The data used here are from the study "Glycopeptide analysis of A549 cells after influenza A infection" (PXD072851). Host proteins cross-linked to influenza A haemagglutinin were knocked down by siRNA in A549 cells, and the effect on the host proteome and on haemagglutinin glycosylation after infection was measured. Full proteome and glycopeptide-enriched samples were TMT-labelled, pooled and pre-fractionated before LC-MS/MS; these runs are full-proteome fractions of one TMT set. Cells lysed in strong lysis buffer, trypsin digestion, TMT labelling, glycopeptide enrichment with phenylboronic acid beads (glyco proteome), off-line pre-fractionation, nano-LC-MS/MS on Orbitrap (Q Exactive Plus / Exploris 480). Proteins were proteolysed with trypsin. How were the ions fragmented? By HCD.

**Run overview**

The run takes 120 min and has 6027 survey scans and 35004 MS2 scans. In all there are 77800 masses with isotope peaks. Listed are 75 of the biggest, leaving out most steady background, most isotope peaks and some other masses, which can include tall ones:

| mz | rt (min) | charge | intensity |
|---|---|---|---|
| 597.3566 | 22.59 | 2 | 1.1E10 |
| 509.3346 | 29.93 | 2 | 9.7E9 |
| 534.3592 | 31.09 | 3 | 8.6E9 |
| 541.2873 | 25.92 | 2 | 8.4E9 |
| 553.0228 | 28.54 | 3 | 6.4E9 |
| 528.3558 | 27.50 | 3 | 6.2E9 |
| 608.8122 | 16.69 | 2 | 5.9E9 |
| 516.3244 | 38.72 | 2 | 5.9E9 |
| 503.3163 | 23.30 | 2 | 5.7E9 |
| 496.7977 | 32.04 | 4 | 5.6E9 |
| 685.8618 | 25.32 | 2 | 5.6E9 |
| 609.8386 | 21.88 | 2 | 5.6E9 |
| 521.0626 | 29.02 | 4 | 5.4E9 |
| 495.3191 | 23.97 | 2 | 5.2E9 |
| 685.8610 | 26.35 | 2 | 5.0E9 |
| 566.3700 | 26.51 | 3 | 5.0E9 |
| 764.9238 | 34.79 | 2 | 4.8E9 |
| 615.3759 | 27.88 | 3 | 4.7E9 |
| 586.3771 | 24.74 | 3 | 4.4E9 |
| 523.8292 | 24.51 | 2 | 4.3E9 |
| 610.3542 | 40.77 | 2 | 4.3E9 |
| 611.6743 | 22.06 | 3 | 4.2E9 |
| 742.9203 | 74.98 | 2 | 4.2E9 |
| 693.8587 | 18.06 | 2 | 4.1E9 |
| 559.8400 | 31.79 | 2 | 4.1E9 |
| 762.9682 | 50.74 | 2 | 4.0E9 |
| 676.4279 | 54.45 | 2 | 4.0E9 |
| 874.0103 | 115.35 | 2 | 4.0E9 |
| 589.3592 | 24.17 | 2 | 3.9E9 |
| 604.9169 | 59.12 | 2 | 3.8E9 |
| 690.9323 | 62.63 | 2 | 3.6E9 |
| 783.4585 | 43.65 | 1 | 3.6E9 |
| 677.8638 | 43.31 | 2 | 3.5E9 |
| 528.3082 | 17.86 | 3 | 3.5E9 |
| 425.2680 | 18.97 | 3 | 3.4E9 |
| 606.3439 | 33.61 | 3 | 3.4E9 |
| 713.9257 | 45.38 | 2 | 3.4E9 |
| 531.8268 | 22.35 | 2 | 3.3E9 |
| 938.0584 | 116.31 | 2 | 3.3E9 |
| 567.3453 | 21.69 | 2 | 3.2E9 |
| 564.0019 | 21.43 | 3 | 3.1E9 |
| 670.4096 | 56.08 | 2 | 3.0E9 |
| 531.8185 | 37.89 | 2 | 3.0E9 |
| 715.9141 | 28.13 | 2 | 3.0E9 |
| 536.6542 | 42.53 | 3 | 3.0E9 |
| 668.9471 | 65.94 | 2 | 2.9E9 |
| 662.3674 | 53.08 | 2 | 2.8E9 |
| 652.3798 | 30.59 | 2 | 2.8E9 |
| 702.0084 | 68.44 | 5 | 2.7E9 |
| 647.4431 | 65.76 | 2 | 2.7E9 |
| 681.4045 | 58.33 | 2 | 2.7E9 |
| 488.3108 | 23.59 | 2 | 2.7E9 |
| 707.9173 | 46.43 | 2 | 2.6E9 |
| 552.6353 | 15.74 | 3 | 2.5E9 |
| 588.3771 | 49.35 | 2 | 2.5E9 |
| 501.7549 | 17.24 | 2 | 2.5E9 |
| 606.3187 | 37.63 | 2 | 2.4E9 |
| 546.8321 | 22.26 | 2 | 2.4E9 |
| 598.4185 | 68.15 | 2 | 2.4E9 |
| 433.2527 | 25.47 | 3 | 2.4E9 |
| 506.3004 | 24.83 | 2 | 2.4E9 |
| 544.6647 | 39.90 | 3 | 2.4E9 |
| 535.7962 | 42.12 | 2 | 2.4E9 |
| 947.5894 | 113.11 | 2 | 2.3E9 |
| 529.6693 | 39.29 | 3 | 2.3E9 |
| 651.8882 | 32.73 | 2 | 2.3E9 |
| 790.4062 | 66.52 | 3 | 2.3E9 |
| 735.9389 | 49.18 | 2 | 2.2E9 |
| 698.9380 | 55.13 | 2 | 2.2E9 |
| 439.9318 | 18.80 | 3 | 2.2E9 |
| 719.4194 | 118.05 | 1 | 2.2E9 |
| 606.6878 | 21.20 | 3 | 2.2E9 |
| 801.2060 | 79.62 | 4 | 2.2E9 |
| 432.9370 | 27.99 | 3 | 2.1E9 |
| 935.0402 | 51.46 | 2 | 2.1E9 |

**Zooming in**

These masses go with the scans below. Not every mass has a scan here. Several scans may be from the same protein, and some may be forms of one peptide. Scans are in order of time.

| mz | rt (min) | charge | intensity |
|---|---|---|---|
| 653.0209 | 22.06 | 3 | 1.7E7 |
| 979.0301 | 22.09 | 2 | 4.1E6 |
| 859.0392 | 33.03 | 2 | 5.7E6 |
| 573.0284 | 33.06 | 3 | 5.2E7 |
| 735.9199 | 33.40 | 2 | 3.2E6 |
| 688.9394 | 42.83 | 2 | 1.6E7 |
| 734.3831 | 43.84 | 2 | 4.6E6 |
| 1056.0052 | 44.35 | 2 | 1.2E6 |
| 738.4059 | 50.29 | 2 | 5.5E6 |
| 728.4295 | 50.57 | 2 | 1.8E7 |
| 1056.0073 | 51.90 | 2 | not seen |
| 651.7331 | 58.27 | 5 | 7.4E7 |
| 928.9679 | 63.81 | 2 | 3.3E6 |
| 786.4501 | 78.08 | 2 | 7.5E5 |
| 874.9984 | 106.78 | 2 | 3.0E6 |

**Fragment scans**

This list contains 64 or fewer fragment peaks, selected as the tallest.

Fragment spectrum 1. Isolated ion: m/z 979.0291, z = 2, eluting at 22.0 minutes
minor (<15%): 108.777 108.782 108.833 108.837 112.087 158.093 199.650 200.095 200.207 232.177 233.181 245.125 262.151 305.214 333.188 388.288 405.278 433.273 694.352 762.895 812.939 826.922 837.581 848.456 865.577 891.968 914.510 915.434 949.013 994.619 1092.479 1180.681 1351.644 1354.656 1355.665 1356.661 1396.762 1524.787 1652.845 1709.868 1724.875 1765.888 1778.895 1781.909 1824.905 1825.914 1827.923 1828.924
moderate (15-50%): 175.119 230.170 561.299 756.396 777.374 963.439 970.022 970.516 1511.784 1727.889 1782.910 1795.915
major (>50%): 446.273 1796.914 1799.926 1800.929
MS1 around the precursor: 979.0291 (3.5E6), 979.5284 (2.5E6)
Peak identities:
446.273  y4
963.439  y9
1511.784  b8
175.119  y1
777.374  y7
970.516  parent-NH3(2+)
561.299  y5
970.022  parent-H2O(2+)
756.396  b8(2+)
433.273  b1
994.619  b3
812.939  b9(2+)
305.214  whole tag
1524.787  y11
1092.479  y10
333.188  y3
1180.681  b5
865.577  b2
848.456  b10(2+)
262.151  y2
762.895  y11(2+)
1396.762  b7
245.125  y2-NH3
112.087  imm R-NH3
158.093  y1-NH3
891.968  b11(2+)
837.581  a2
405.278  a1
Peptide call: (+304.21)-QK(+304.21)EGESEDLASR
Posterior probability: 0.99

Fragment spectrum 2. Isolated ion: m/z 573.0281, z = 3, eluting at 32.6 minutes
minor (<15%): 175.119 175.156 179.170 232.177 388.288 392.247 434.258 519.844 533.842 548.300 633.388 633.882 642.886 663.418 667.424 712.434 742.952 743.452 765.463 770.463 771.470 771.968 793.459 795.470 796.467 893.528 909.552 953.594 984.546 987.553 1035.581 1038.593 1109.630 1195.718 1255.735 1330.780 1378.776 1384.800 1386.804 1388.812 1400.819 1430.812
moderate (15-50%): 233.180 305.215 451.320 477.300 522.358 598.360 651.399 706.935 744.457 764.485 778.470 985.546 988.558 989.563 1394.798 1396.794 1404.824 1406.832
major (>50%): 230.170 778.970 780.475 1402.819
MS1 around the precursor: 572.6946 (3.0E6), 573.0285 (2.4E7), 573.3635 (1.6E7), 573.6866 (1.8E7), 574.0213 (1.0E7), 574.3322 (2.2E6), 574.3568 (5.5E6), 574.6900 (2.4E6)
Peak identities:
451.320  y1
522.358  y2
305.215  whole tag
651.399  y3
477.300  b3(2+)
764.485  y4
598.360  b5(2+)
392.247  b1
893.528  y5
533.842  b4(2+)
953.594  b3
663.418  y6(2+)
633.882  b6(2+)
1195.718  b5
633.388  y3-H2O
Peptide call: (+304.21)-SK(+304.21)EIEAK(+304.21)
Posterior probability: 0.50
Next best: (+304.21)-SK(+304.21)ELEAK(+304.21) [0.50]

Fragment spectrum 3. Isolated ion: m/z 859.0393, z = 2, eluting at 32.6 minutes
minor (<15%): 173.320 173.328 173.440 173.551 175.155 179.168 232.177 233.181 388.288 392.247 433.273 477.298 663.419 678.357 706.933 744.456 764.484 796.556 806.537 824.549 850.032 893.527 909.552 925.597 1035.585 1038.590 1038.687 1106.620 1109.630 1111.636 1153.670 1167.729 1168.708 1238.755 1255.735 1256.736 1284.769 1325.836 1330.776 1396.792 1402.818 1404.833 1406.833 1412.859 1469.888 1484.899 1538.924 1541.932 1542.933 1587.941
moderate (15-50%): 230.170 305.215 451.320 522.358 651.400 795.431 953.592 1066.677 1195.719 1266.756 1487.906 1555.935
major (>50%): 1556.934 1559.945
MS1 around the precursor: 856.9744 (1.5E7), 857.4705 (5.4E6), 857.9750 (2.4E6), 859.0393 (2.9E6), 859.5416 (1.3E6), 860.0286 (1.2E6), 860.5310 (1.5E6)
Peak identities:
953.592  b3
451.320  y1
1195.719  b5
305.215  whole tag
522.358  y2
1266.756  b6
1066.677  b4
651.400  y3
764.484  y4
824.549  b2
850.032  parent-H2O(2+)
893.527  y5
392.247  b1
1038.687  a4
663.419  y6(2+)
1325.836  y6
925.597  a3
796.556  a2
1167.729  a5
806.537  b2-H2O
1238.755  a6
Peptide call: (+304.21)-SK(+304.21)EIEAK(+304.21)
Posterior probability: 0.50
Next best: (+304.21)-SK(+304.21)ELEAK(+304.21) [0.50]

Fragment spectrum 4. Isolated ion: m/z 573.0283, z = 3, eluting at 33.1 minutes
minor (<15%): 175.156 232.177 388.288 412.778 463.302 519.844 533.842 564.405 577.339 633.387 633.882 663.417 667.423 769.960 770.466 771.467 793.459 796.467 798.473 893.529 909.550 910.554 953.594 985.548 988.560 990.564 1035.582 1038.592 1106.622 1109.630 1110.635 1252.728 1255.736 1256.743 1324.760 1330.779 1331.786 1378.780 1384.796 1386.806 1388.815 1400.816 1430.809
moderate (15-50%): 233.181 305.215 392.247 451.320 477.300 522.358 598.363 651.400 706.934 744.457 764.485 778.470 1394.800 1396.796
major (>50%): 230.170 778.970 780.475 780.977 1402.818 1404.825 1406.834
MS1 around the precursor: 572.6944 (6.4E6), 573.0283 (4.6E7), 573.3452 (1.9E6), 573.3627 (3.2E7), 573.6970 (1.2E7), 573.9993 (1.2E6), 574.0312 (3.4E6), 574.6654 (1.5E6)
Peak identities:
451.320  y1
305.215  whole tag
522.358  y2
651.400  y3
477.300  b3(2+)
764.485  y4
598.363  b5(2+)
392.247  b1
893.529  y5
633.882  b6(2+)
953.594  b3
663.417  y6(2+)
533.842  b4(2+)
412.778  b2(2+)
633.387  y3-H2O
Peptide call: (+304.21)-SK(+304.21)EIEAK(+304.21)
Posterior probability: 0.50
Next best: (+304.21)-SK(+304.21)ELEAK(+304.21) [0.50]

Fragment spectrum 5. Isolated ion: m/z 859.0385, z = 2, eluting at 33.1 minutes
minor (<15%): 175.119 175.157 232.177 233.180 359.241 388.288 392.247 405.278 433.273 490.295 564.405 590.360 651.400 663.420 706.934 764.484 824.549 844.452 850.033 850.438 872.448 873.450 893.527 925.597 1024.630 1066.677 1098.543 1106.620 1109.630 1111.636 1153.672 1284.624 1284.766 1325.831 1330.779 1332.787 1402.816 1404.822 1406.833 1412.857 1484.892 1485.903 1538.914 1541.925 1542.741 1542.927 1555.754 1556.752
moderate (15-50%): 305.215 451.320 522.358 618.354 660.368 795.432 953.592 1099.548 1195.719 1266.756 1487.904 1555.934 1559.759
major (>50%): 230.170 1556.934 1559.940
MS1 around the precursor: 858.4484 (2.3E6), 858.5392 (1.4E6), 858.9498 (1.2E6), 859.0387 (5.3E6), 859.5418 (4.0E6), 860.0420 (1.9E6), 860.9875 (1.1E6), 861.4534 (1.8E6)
Peak identities:
451.320  y1
953.592  b3
305.215  whole tag
1195.719  b5
1266.756  b6
522.358  y2
1066.677  b4
764.484  y4
651.400  y3
824.549  b2
893.527  y5
850.033  parent-H2O(2+)
392.247  b1
925.597  a3
1325.831  y6
663.420  y6(2+)
Peptide call: (+304.21)-SK(+304.21)EIEAK(+304.21)
Posterior probability: 0.50
Next best: (+304.21)-SK(+304.21)ELEAK(+304.21) [0.50]

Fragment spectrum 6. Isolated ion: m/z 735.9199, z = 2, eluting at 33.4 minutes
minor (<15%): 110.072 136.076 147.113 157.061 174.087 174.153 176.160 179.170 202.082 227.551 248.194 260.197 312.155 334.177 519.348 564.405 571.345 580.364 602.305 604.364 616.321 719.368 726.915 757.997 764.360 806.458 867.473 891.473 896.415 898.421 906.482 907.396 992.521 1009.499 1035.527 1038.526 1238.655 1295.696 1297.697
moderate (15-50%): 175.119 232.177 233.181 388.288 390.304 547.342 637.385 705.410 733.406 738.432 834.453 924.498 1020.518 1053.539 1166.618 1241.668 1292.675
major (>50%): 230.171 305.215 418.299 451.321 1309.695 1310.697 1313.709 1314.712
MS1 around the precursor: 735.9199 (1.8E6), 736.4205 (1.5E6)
Peak identities:
418.299  b1
451.321  y1
305.215  whole tag
390.304  a1
733.406  b4
738.432  y4
637.385  y3
547.342  b2
1053.539  y7
924.498  y6
1020.518  b7
834.453  b5
705.410  a4
604.364  b3
891.473  b6
580.364  y2
1035.527  y7-H2O
726.915  parent-H2O(2+)
867.473  y5
519.348  a2
806.458  a5
992.521  a7
906.482  y6-H2O
Peptide call: (+304.21)-IEGETGEK(+304.21)
Posterior probability: 0.99

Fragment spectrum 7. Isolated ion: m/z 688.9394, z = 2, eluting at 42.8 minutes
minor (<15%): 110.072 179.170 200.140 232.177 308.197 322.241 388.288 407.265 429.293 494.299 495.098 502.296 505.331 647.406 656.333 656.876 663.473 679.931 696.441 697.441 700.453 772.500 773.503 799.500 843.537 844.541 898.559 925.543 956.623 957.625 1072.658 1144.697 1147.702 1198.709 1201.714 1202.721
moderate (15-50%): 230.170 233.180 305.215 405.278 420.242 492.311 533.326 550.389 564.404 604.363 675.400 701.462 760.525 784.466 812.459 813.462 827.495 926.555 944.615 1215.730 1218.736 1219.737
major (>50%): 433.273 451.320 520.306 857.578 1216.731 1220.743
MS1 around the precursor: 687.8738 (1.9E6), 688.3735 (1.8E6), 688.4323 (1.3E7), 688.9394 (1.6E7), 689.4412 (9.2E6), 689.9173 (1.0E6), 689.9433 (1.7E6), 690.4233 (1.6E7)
Peak identities:
451.320  y1
857.578  y5
433.273  b1
520.306  b2
550.389  y2
926.555  b6
305.215  whole tag
760.525  y4
944.615  y6
827.495  b5
405.278  a1
492.311  a2
429.293  y5(2+)
407.265  internal PPIV
799.500  a5
663.473  y3
679.931  parent-H2O(2+)
502.296  b2-H2O
308.197  internal PPI
Peptide call: (+304.21)-QSPPIVK(+304.21)
Posterior probability: 0.99
Probable co-eluting peptide: (+304.21)-DIAAHIK(+304.21) (2+), giving b2 533.326, y2 564.404, b3 604.363, b4 675.400, y3 701.462, y4 772.500, b5 812.459, y5 843.537, b6 925.543, y6 956.623

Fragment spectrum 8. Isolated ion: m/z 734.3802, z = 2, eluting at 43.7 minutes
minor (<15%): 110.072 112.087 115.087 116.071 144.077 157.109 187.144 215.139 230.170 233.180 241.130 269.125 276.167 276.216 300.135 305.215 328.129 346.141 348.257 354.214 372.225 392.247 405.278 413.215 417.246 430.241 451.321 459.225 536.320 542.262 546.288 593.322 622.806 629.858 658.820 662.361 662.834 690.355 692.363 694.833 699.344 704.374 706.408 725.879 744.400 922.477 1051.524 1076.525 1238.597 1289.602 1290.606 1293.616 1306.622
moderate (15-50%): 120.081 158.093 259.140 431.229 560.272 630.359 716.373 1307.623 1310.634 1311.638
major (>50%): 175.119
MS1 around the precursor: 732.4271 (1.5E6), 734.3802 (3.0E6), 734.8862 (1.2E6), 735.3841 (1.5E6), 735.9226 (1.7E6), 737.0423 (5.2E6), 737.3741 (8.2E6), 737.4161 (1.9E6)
Peak identities:
175.119  y1
158.093  y1-NH3
112.087  imm R-NH3
305.215  whole tag
417.246  y3
546.288  y4
1051.524  b7
593.322  b3
157.109  y1-H2O
706.408  b4
392.247  b1
922.477  b6
1076.525  y9
Peptide call: (+304.21)-SNSISEELER
Posterior probability: 0.90

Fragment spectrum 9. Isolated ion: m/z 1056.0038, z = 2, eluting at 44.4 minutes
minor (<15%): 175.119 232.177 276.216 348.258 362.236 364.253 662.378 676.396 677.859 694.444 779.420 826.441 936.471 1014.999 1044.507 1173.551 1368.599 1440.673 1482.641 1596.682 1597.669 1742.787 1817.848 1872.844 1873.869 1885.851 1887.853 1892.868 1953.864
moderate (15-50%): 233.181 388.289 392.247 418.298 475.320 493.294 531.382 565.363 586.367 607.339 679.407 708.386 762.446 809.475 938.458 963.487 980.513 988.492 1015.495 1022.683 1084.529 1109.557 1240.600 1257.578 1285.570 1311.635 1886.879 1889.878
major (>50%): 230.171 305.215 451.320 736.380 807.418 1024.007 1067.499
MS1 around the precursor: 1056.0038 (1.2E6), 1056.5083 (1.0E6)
Peak identities:
1024.007  parent-CH4SO(2+)
305.215  whole tag
736.380  b4
451.320  y1
807.418  b5
1067.499  b7
392.247  b1
938.458  b6
565.363  y2
1257.578  a8
679.407  y3
607.339  b3
1285.570  b8
980.513  y5-CH4SO
708.386  a4
1240.600  y7-CH4SO
1109.557  y6-CH4SO
493.294  b2
762.446  y4-CH4SO
1311.635  y8-CH4SO
1482.641  b10-CH4SO
1173.551  y6
779.420  a5
1044.507  y5
1440.673  y9-CH4SO
662.378  y3-NH3
364.253  a1
826.441  y4
1368.599  b9-CH4SO
Peptide call: (+304.21)-STNEAMEW(+31.99)M(+15.99)NNK(+304.21)
Posterior probability: 0.90

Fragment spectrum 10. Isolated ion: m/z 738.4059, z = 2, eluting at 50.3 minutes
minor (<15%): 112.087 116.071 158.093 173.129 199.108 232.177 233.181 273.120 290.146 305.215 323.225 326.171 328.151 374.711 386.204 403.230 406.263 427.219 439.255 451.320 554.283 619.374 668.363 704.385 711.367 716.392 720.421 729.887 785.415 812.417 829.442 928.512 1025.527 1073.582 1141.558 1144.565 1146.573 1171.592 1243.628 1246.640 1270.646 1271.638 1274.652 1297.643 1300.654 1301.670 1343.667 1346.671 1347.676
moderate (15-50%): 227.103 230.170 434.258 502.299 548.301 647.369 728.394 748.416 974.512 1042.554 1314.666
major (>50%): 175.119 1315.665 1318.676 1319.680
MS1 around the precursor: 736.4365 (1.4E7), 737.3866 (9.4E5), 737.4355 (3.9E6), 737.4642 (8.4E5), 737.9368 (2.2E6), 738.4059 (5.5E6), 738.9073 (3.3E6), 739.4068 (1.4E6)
Peak identities:
175.119  y1
748.416  b4
502.299  y4
1042.554  y9
647.369  b3
728.394  y6
548.301  b2
434.258  b1
974.512  b6
227.103  internal PE
829.442  y7
326.171  internal PEV
711.367  y6-NH3
619.374  a3
273.120  y2-NH3
305.215  whole tag
928.512  y8
112.087  imm R-NH3
158.093  y1-NH3
554.283  internal PEVLD
1025.527  y9-NH3
1073.582  b7
406.263  a1
199.108  internal TP
403.230  y3
386.204  y3-NH3
290.146  y2
729.887  parent-NH3(2+)
720.421  a4
328.151  internal TPE
427.219  internal VTPE
439.255  internal PEVL
812.417  y7-NH3
Peptide call: (+304.21)-ENVTPEVLDR
Posterior probability: 0.99

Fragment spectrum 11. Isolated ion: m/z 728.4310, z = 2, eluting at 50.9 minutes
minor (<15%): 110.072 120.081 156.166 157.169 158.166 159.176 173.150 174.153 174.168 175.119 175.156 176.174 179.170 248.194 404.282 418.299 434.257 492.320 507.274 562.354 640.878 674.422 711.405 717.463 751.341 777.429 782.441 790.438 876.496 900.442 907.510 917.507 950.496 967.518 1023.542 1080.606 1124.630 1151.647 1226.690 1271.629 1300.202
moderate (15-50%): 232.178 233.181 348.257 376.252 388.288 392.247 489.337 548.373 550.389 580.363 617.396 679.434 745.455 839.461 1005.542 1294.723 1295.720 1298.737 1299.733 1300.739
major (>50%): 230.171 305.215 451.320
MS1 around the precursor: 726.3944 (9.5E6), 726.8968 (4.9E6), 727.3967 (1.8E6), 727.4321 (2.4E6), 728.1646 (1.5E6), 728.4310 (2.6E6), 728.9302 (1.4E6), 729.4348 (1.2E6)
Peak identities:
451.320  y1
305.215  whole tag
376.252  b1
489.337  b2
839.461  y5
580.363  y2
348.257  a1
617.396  b3
745.455  b5
1005.542  b7
876.496  b6
711.405  y3
1080.606  y7
967.518  y6
674.422  b4
717.463  a5
782.441  y4
562.354  y2-H2O
950.496  y6-NH3
Peptide call: (+304.21)-ALQGAMEK(+304.21)
Posterior probability: 0.99

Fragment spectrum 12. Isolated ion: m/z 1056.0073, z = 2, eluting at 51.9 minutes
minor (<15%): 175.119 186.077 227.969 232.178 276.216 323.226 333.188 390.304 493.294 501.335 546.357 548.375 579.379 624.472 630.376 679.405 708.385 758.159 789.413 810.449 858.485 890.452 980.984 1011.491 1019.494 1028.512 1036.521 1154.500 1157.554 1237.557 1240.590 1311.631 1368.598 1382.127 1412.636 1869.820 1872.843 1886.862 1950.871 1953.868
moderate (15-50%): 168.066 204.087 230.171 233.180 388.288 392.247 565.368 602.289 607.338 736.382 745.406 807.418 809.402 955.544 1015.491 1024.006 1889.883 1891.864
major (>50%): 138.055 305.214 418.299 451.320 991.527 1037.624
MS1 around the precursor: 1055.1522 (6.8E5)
Same precursor as scan 9, but 8 min later. A modification may sit on another residue here, which would move the fragments between the two sites. Shared peaks include that scan's b1, b2, b3, b4, b5, y1, y2 and y3.
Peak identities:
305.214  whole tag
451.320  y1
1024.006  parent-CH4SO(2+)
807.418  b5
392.247  b1
736.382  b4
607.338  b3
565.368  y2
679.405  y3
890.452  b6-CH4SO
493.294  b2
708.385  a4
1028.512  y5
1240.590  y7-CH4SO
1157.554  y6
1011.491  y5-NH3
810.449  y4
1311.631  y8-CH4SO
789.413  b5-H2O
1019.494  b7-CH4SO
Peptide call: (+304.21)-STNEAM(+15.99)EW(+31.99)MNNK(+304.21)
Posterior probability: 0.90

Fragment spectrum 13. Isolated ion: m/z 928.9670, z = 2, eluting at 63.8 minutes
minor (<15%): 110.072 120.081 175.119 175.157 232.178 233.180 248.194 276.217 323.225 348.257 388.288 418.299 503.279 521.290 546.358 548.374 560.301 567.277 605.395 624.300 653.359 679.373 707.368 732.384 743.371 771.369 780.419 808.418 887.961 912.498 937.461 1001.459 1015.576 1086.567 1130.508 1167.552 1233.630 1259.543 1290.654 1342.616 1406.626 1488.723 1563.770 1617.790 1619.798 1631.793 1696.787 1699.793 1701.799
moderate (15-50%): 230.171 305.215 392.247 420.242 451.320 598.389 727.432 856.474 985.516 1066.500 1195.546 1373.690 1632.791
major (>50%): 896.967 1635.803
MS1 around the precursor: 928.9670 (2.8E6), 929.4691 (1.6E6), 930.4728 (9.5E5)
Peak identities:
896.967  parent-CH4SO(2+)
420.242  b1
451.320  y1
598.389  y2
392.247  a1
305.215  whole tag
1195.546  b8-CH4SO
727.432  y3
1373.690  y9-CH4SO
1066.500  b7-CH4SO
856.474  y4
985.516  y5
937.461  b6-CH4SO
808.418  b5-CH4SO
1086.567  y6
707.368  b4-CH4SO
1342.616  b9-CH4SO
1290.654  y8
503.279  b2-CH4SO
1259.543  b8
771.369  b4
120.081  imm F
1130.508  b7
1001.459  b6
743.371  a4
560.301  b3-CH4SO
1233.630  y7
624.300  b3
567.277  b2
Peptide call: (+304.21)-DM(+15.99)GFTEEEFK(+304.21)
Posterior probability: 0.99

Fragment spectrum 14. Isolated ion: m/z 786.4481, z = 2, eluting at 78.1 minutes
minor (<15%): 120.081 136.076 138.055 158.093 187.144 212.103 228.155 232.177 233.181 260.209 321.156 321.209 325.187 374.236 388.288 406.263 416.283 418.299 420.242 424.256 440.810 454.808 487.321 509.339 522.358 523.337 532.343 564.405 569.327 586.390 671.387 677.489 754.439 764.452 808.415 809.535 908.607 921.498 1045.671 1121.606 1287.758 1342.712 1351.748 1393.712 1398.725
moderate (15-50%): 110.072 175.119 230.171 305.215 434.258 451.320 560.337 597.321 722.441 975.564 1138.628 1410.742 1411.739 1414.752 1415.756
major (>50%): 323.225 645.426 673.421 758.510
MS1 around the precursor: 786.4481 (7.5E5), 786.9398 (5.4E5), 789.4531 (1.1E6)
Peak identities:
175.119  y1
1138.628  y9
434.258  b1
975.564  y8
305.215  whole tag
597.321  b2
808.415  b4
136.076  imm Y
921.498  b5
321.156  y2-NH3
406.263  a1
569.327  a2
1121.606  b7
158.093  y1-NH3
Peptide call: (+304.21)-EYPNLVTIYR
Posterior probability: 0.90

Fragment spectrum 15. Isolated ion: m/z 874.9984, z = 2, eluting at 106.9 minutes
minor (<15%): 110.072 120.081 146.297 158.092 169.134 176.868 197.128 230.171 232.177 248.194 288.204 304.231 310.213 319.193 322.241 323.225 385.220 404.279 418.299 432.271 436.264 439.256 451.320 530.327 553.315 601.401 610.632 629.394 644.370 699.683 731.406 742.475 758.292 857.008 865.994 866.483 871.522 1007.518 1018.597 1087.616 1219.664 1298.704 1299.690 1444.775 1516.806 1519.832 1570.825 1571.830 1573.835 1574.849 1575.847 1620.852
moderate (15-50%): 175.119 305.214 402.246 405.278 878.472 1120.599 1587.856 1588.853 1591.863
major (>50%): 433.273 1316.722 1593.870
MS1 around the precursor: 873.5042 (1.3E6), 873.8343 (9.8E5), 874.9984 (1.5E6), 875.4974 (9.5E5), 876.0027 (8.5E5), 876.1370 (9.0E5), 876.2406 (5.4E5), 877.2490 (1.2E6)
Peak identities:
1316.722  y11
433.273  b1
405.278  a1
175.119  y1
878.472  y7
305.214  whole tag
402.246  y3
1120.599  y9
629.394  b3
871.522  b5
1007.518  y8
120.081  imm F
731.406  y6
742.475  b4
197.128  internal PV
1299.690  y11-NH3
439.256  internal PVLE
1444.775  b10-NH3
1219.664  y10
169.134  internal PV-CO
385.220  y3-NH3
866.483  parent-NH3(2+)
530.327  b2
601.401  a3
1298.704  y11-H2O
1087.616  b7-H2O
644.370  y5
288.204  y2
310.213  internal PVL
1018.597  b6
158.092  y1-NH3
865.994  parent-H2O(2+)
Peptide call: (+304.21)-QPVLEFSLENLR
Posterior probability: 0.99

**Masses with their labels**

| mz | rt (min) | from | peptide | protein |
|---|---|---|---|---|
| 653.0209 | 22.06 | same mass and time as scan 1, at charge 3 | (+304.21)-QK(+304.21)EGESEDLASR | GOLGA2 |
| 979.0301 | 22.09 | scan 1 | (+304.21)-QK(+304.21)EGESEDLASR | GOLGA2 |
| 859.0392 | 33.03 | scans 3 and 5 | (+304.21)-SK(+304.21)EIEAK(+304.21) (I or L uncertain) | HSPA4 (or a close relative) |
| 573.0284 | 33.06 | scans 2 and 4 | (+304.21)-SK(+304.21)EIEAK(+304.21) (I or L uncertain) | HSPA4 (or a close relative) |
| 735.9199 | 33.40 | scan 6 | (+304.21)-IEGETGEK(+304.21) | ERICH5 |
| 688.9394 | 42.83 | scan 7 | (+304.21)-QSPPIVK(+304.21) | SLC41A3 |
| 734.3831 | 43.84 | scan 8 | (+304.21)-SNSISEELER | KANSL1 |
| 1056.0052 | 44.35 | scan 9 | (+304.21)-STNEAMEW(+31.99)M(+15.99)NNK(+304.21) | HSPA4 |
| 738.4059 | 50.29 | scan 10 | (+304.21)-ENVTPEVLDR | ERICH5 |
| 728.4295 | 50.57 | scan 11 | (+304.21)-ALQGAMEK(+304.21) | GOLGA2 |
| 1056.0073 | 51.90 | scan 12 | (+304.21)-STNEAM(+15.99)EW(+31.99)MNNK(+304.21) | HSPA4 |
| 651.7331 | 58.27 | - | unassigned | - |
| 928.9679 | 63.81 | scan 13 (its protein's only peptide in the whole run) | (+304.21)-DM(+15.99)GFTEEEFK(+304.21) | ADA (rests on one peptide) |
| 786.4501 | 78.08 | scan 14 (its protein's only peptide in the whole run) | (+304.21)-EYPNLVTIYR | SP110 (rests on one peptide) |
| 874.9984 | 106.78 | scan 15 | (+304.21)-QPVLEFSLENLR | KANSL1 |

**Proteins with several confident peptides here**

- Scans 1 and 11: 2 peptides of Golgin subfamily A member 2 (GOLGA2, Q08379). These scans cover residues 246-257 and 800-807 of its 1002 residues.
- Scans 2, 3, 4, 5, 9 and 12: 2 peptides of Heat shock 70 kDa protein 4 (HSPA4, P34932). These scans cover residues 737-748 and 765-771 of its 840 residues. 1 of the peptides could also come from a close relative.
- Scans 6 and 10: 2 peptides of Glutamate-rich protein 5 (ERICH5, Q6P6B1). These scans cover residues 264-273 and 336-343 of its 374 residues.
- Scans 8 and 15: 2 peptides of KAT8 regulatory NSL complex subunit 1 (KANSL1, Q7Z3B3). These scans cover residues 128-139 and 373-382 of its 1105 residues.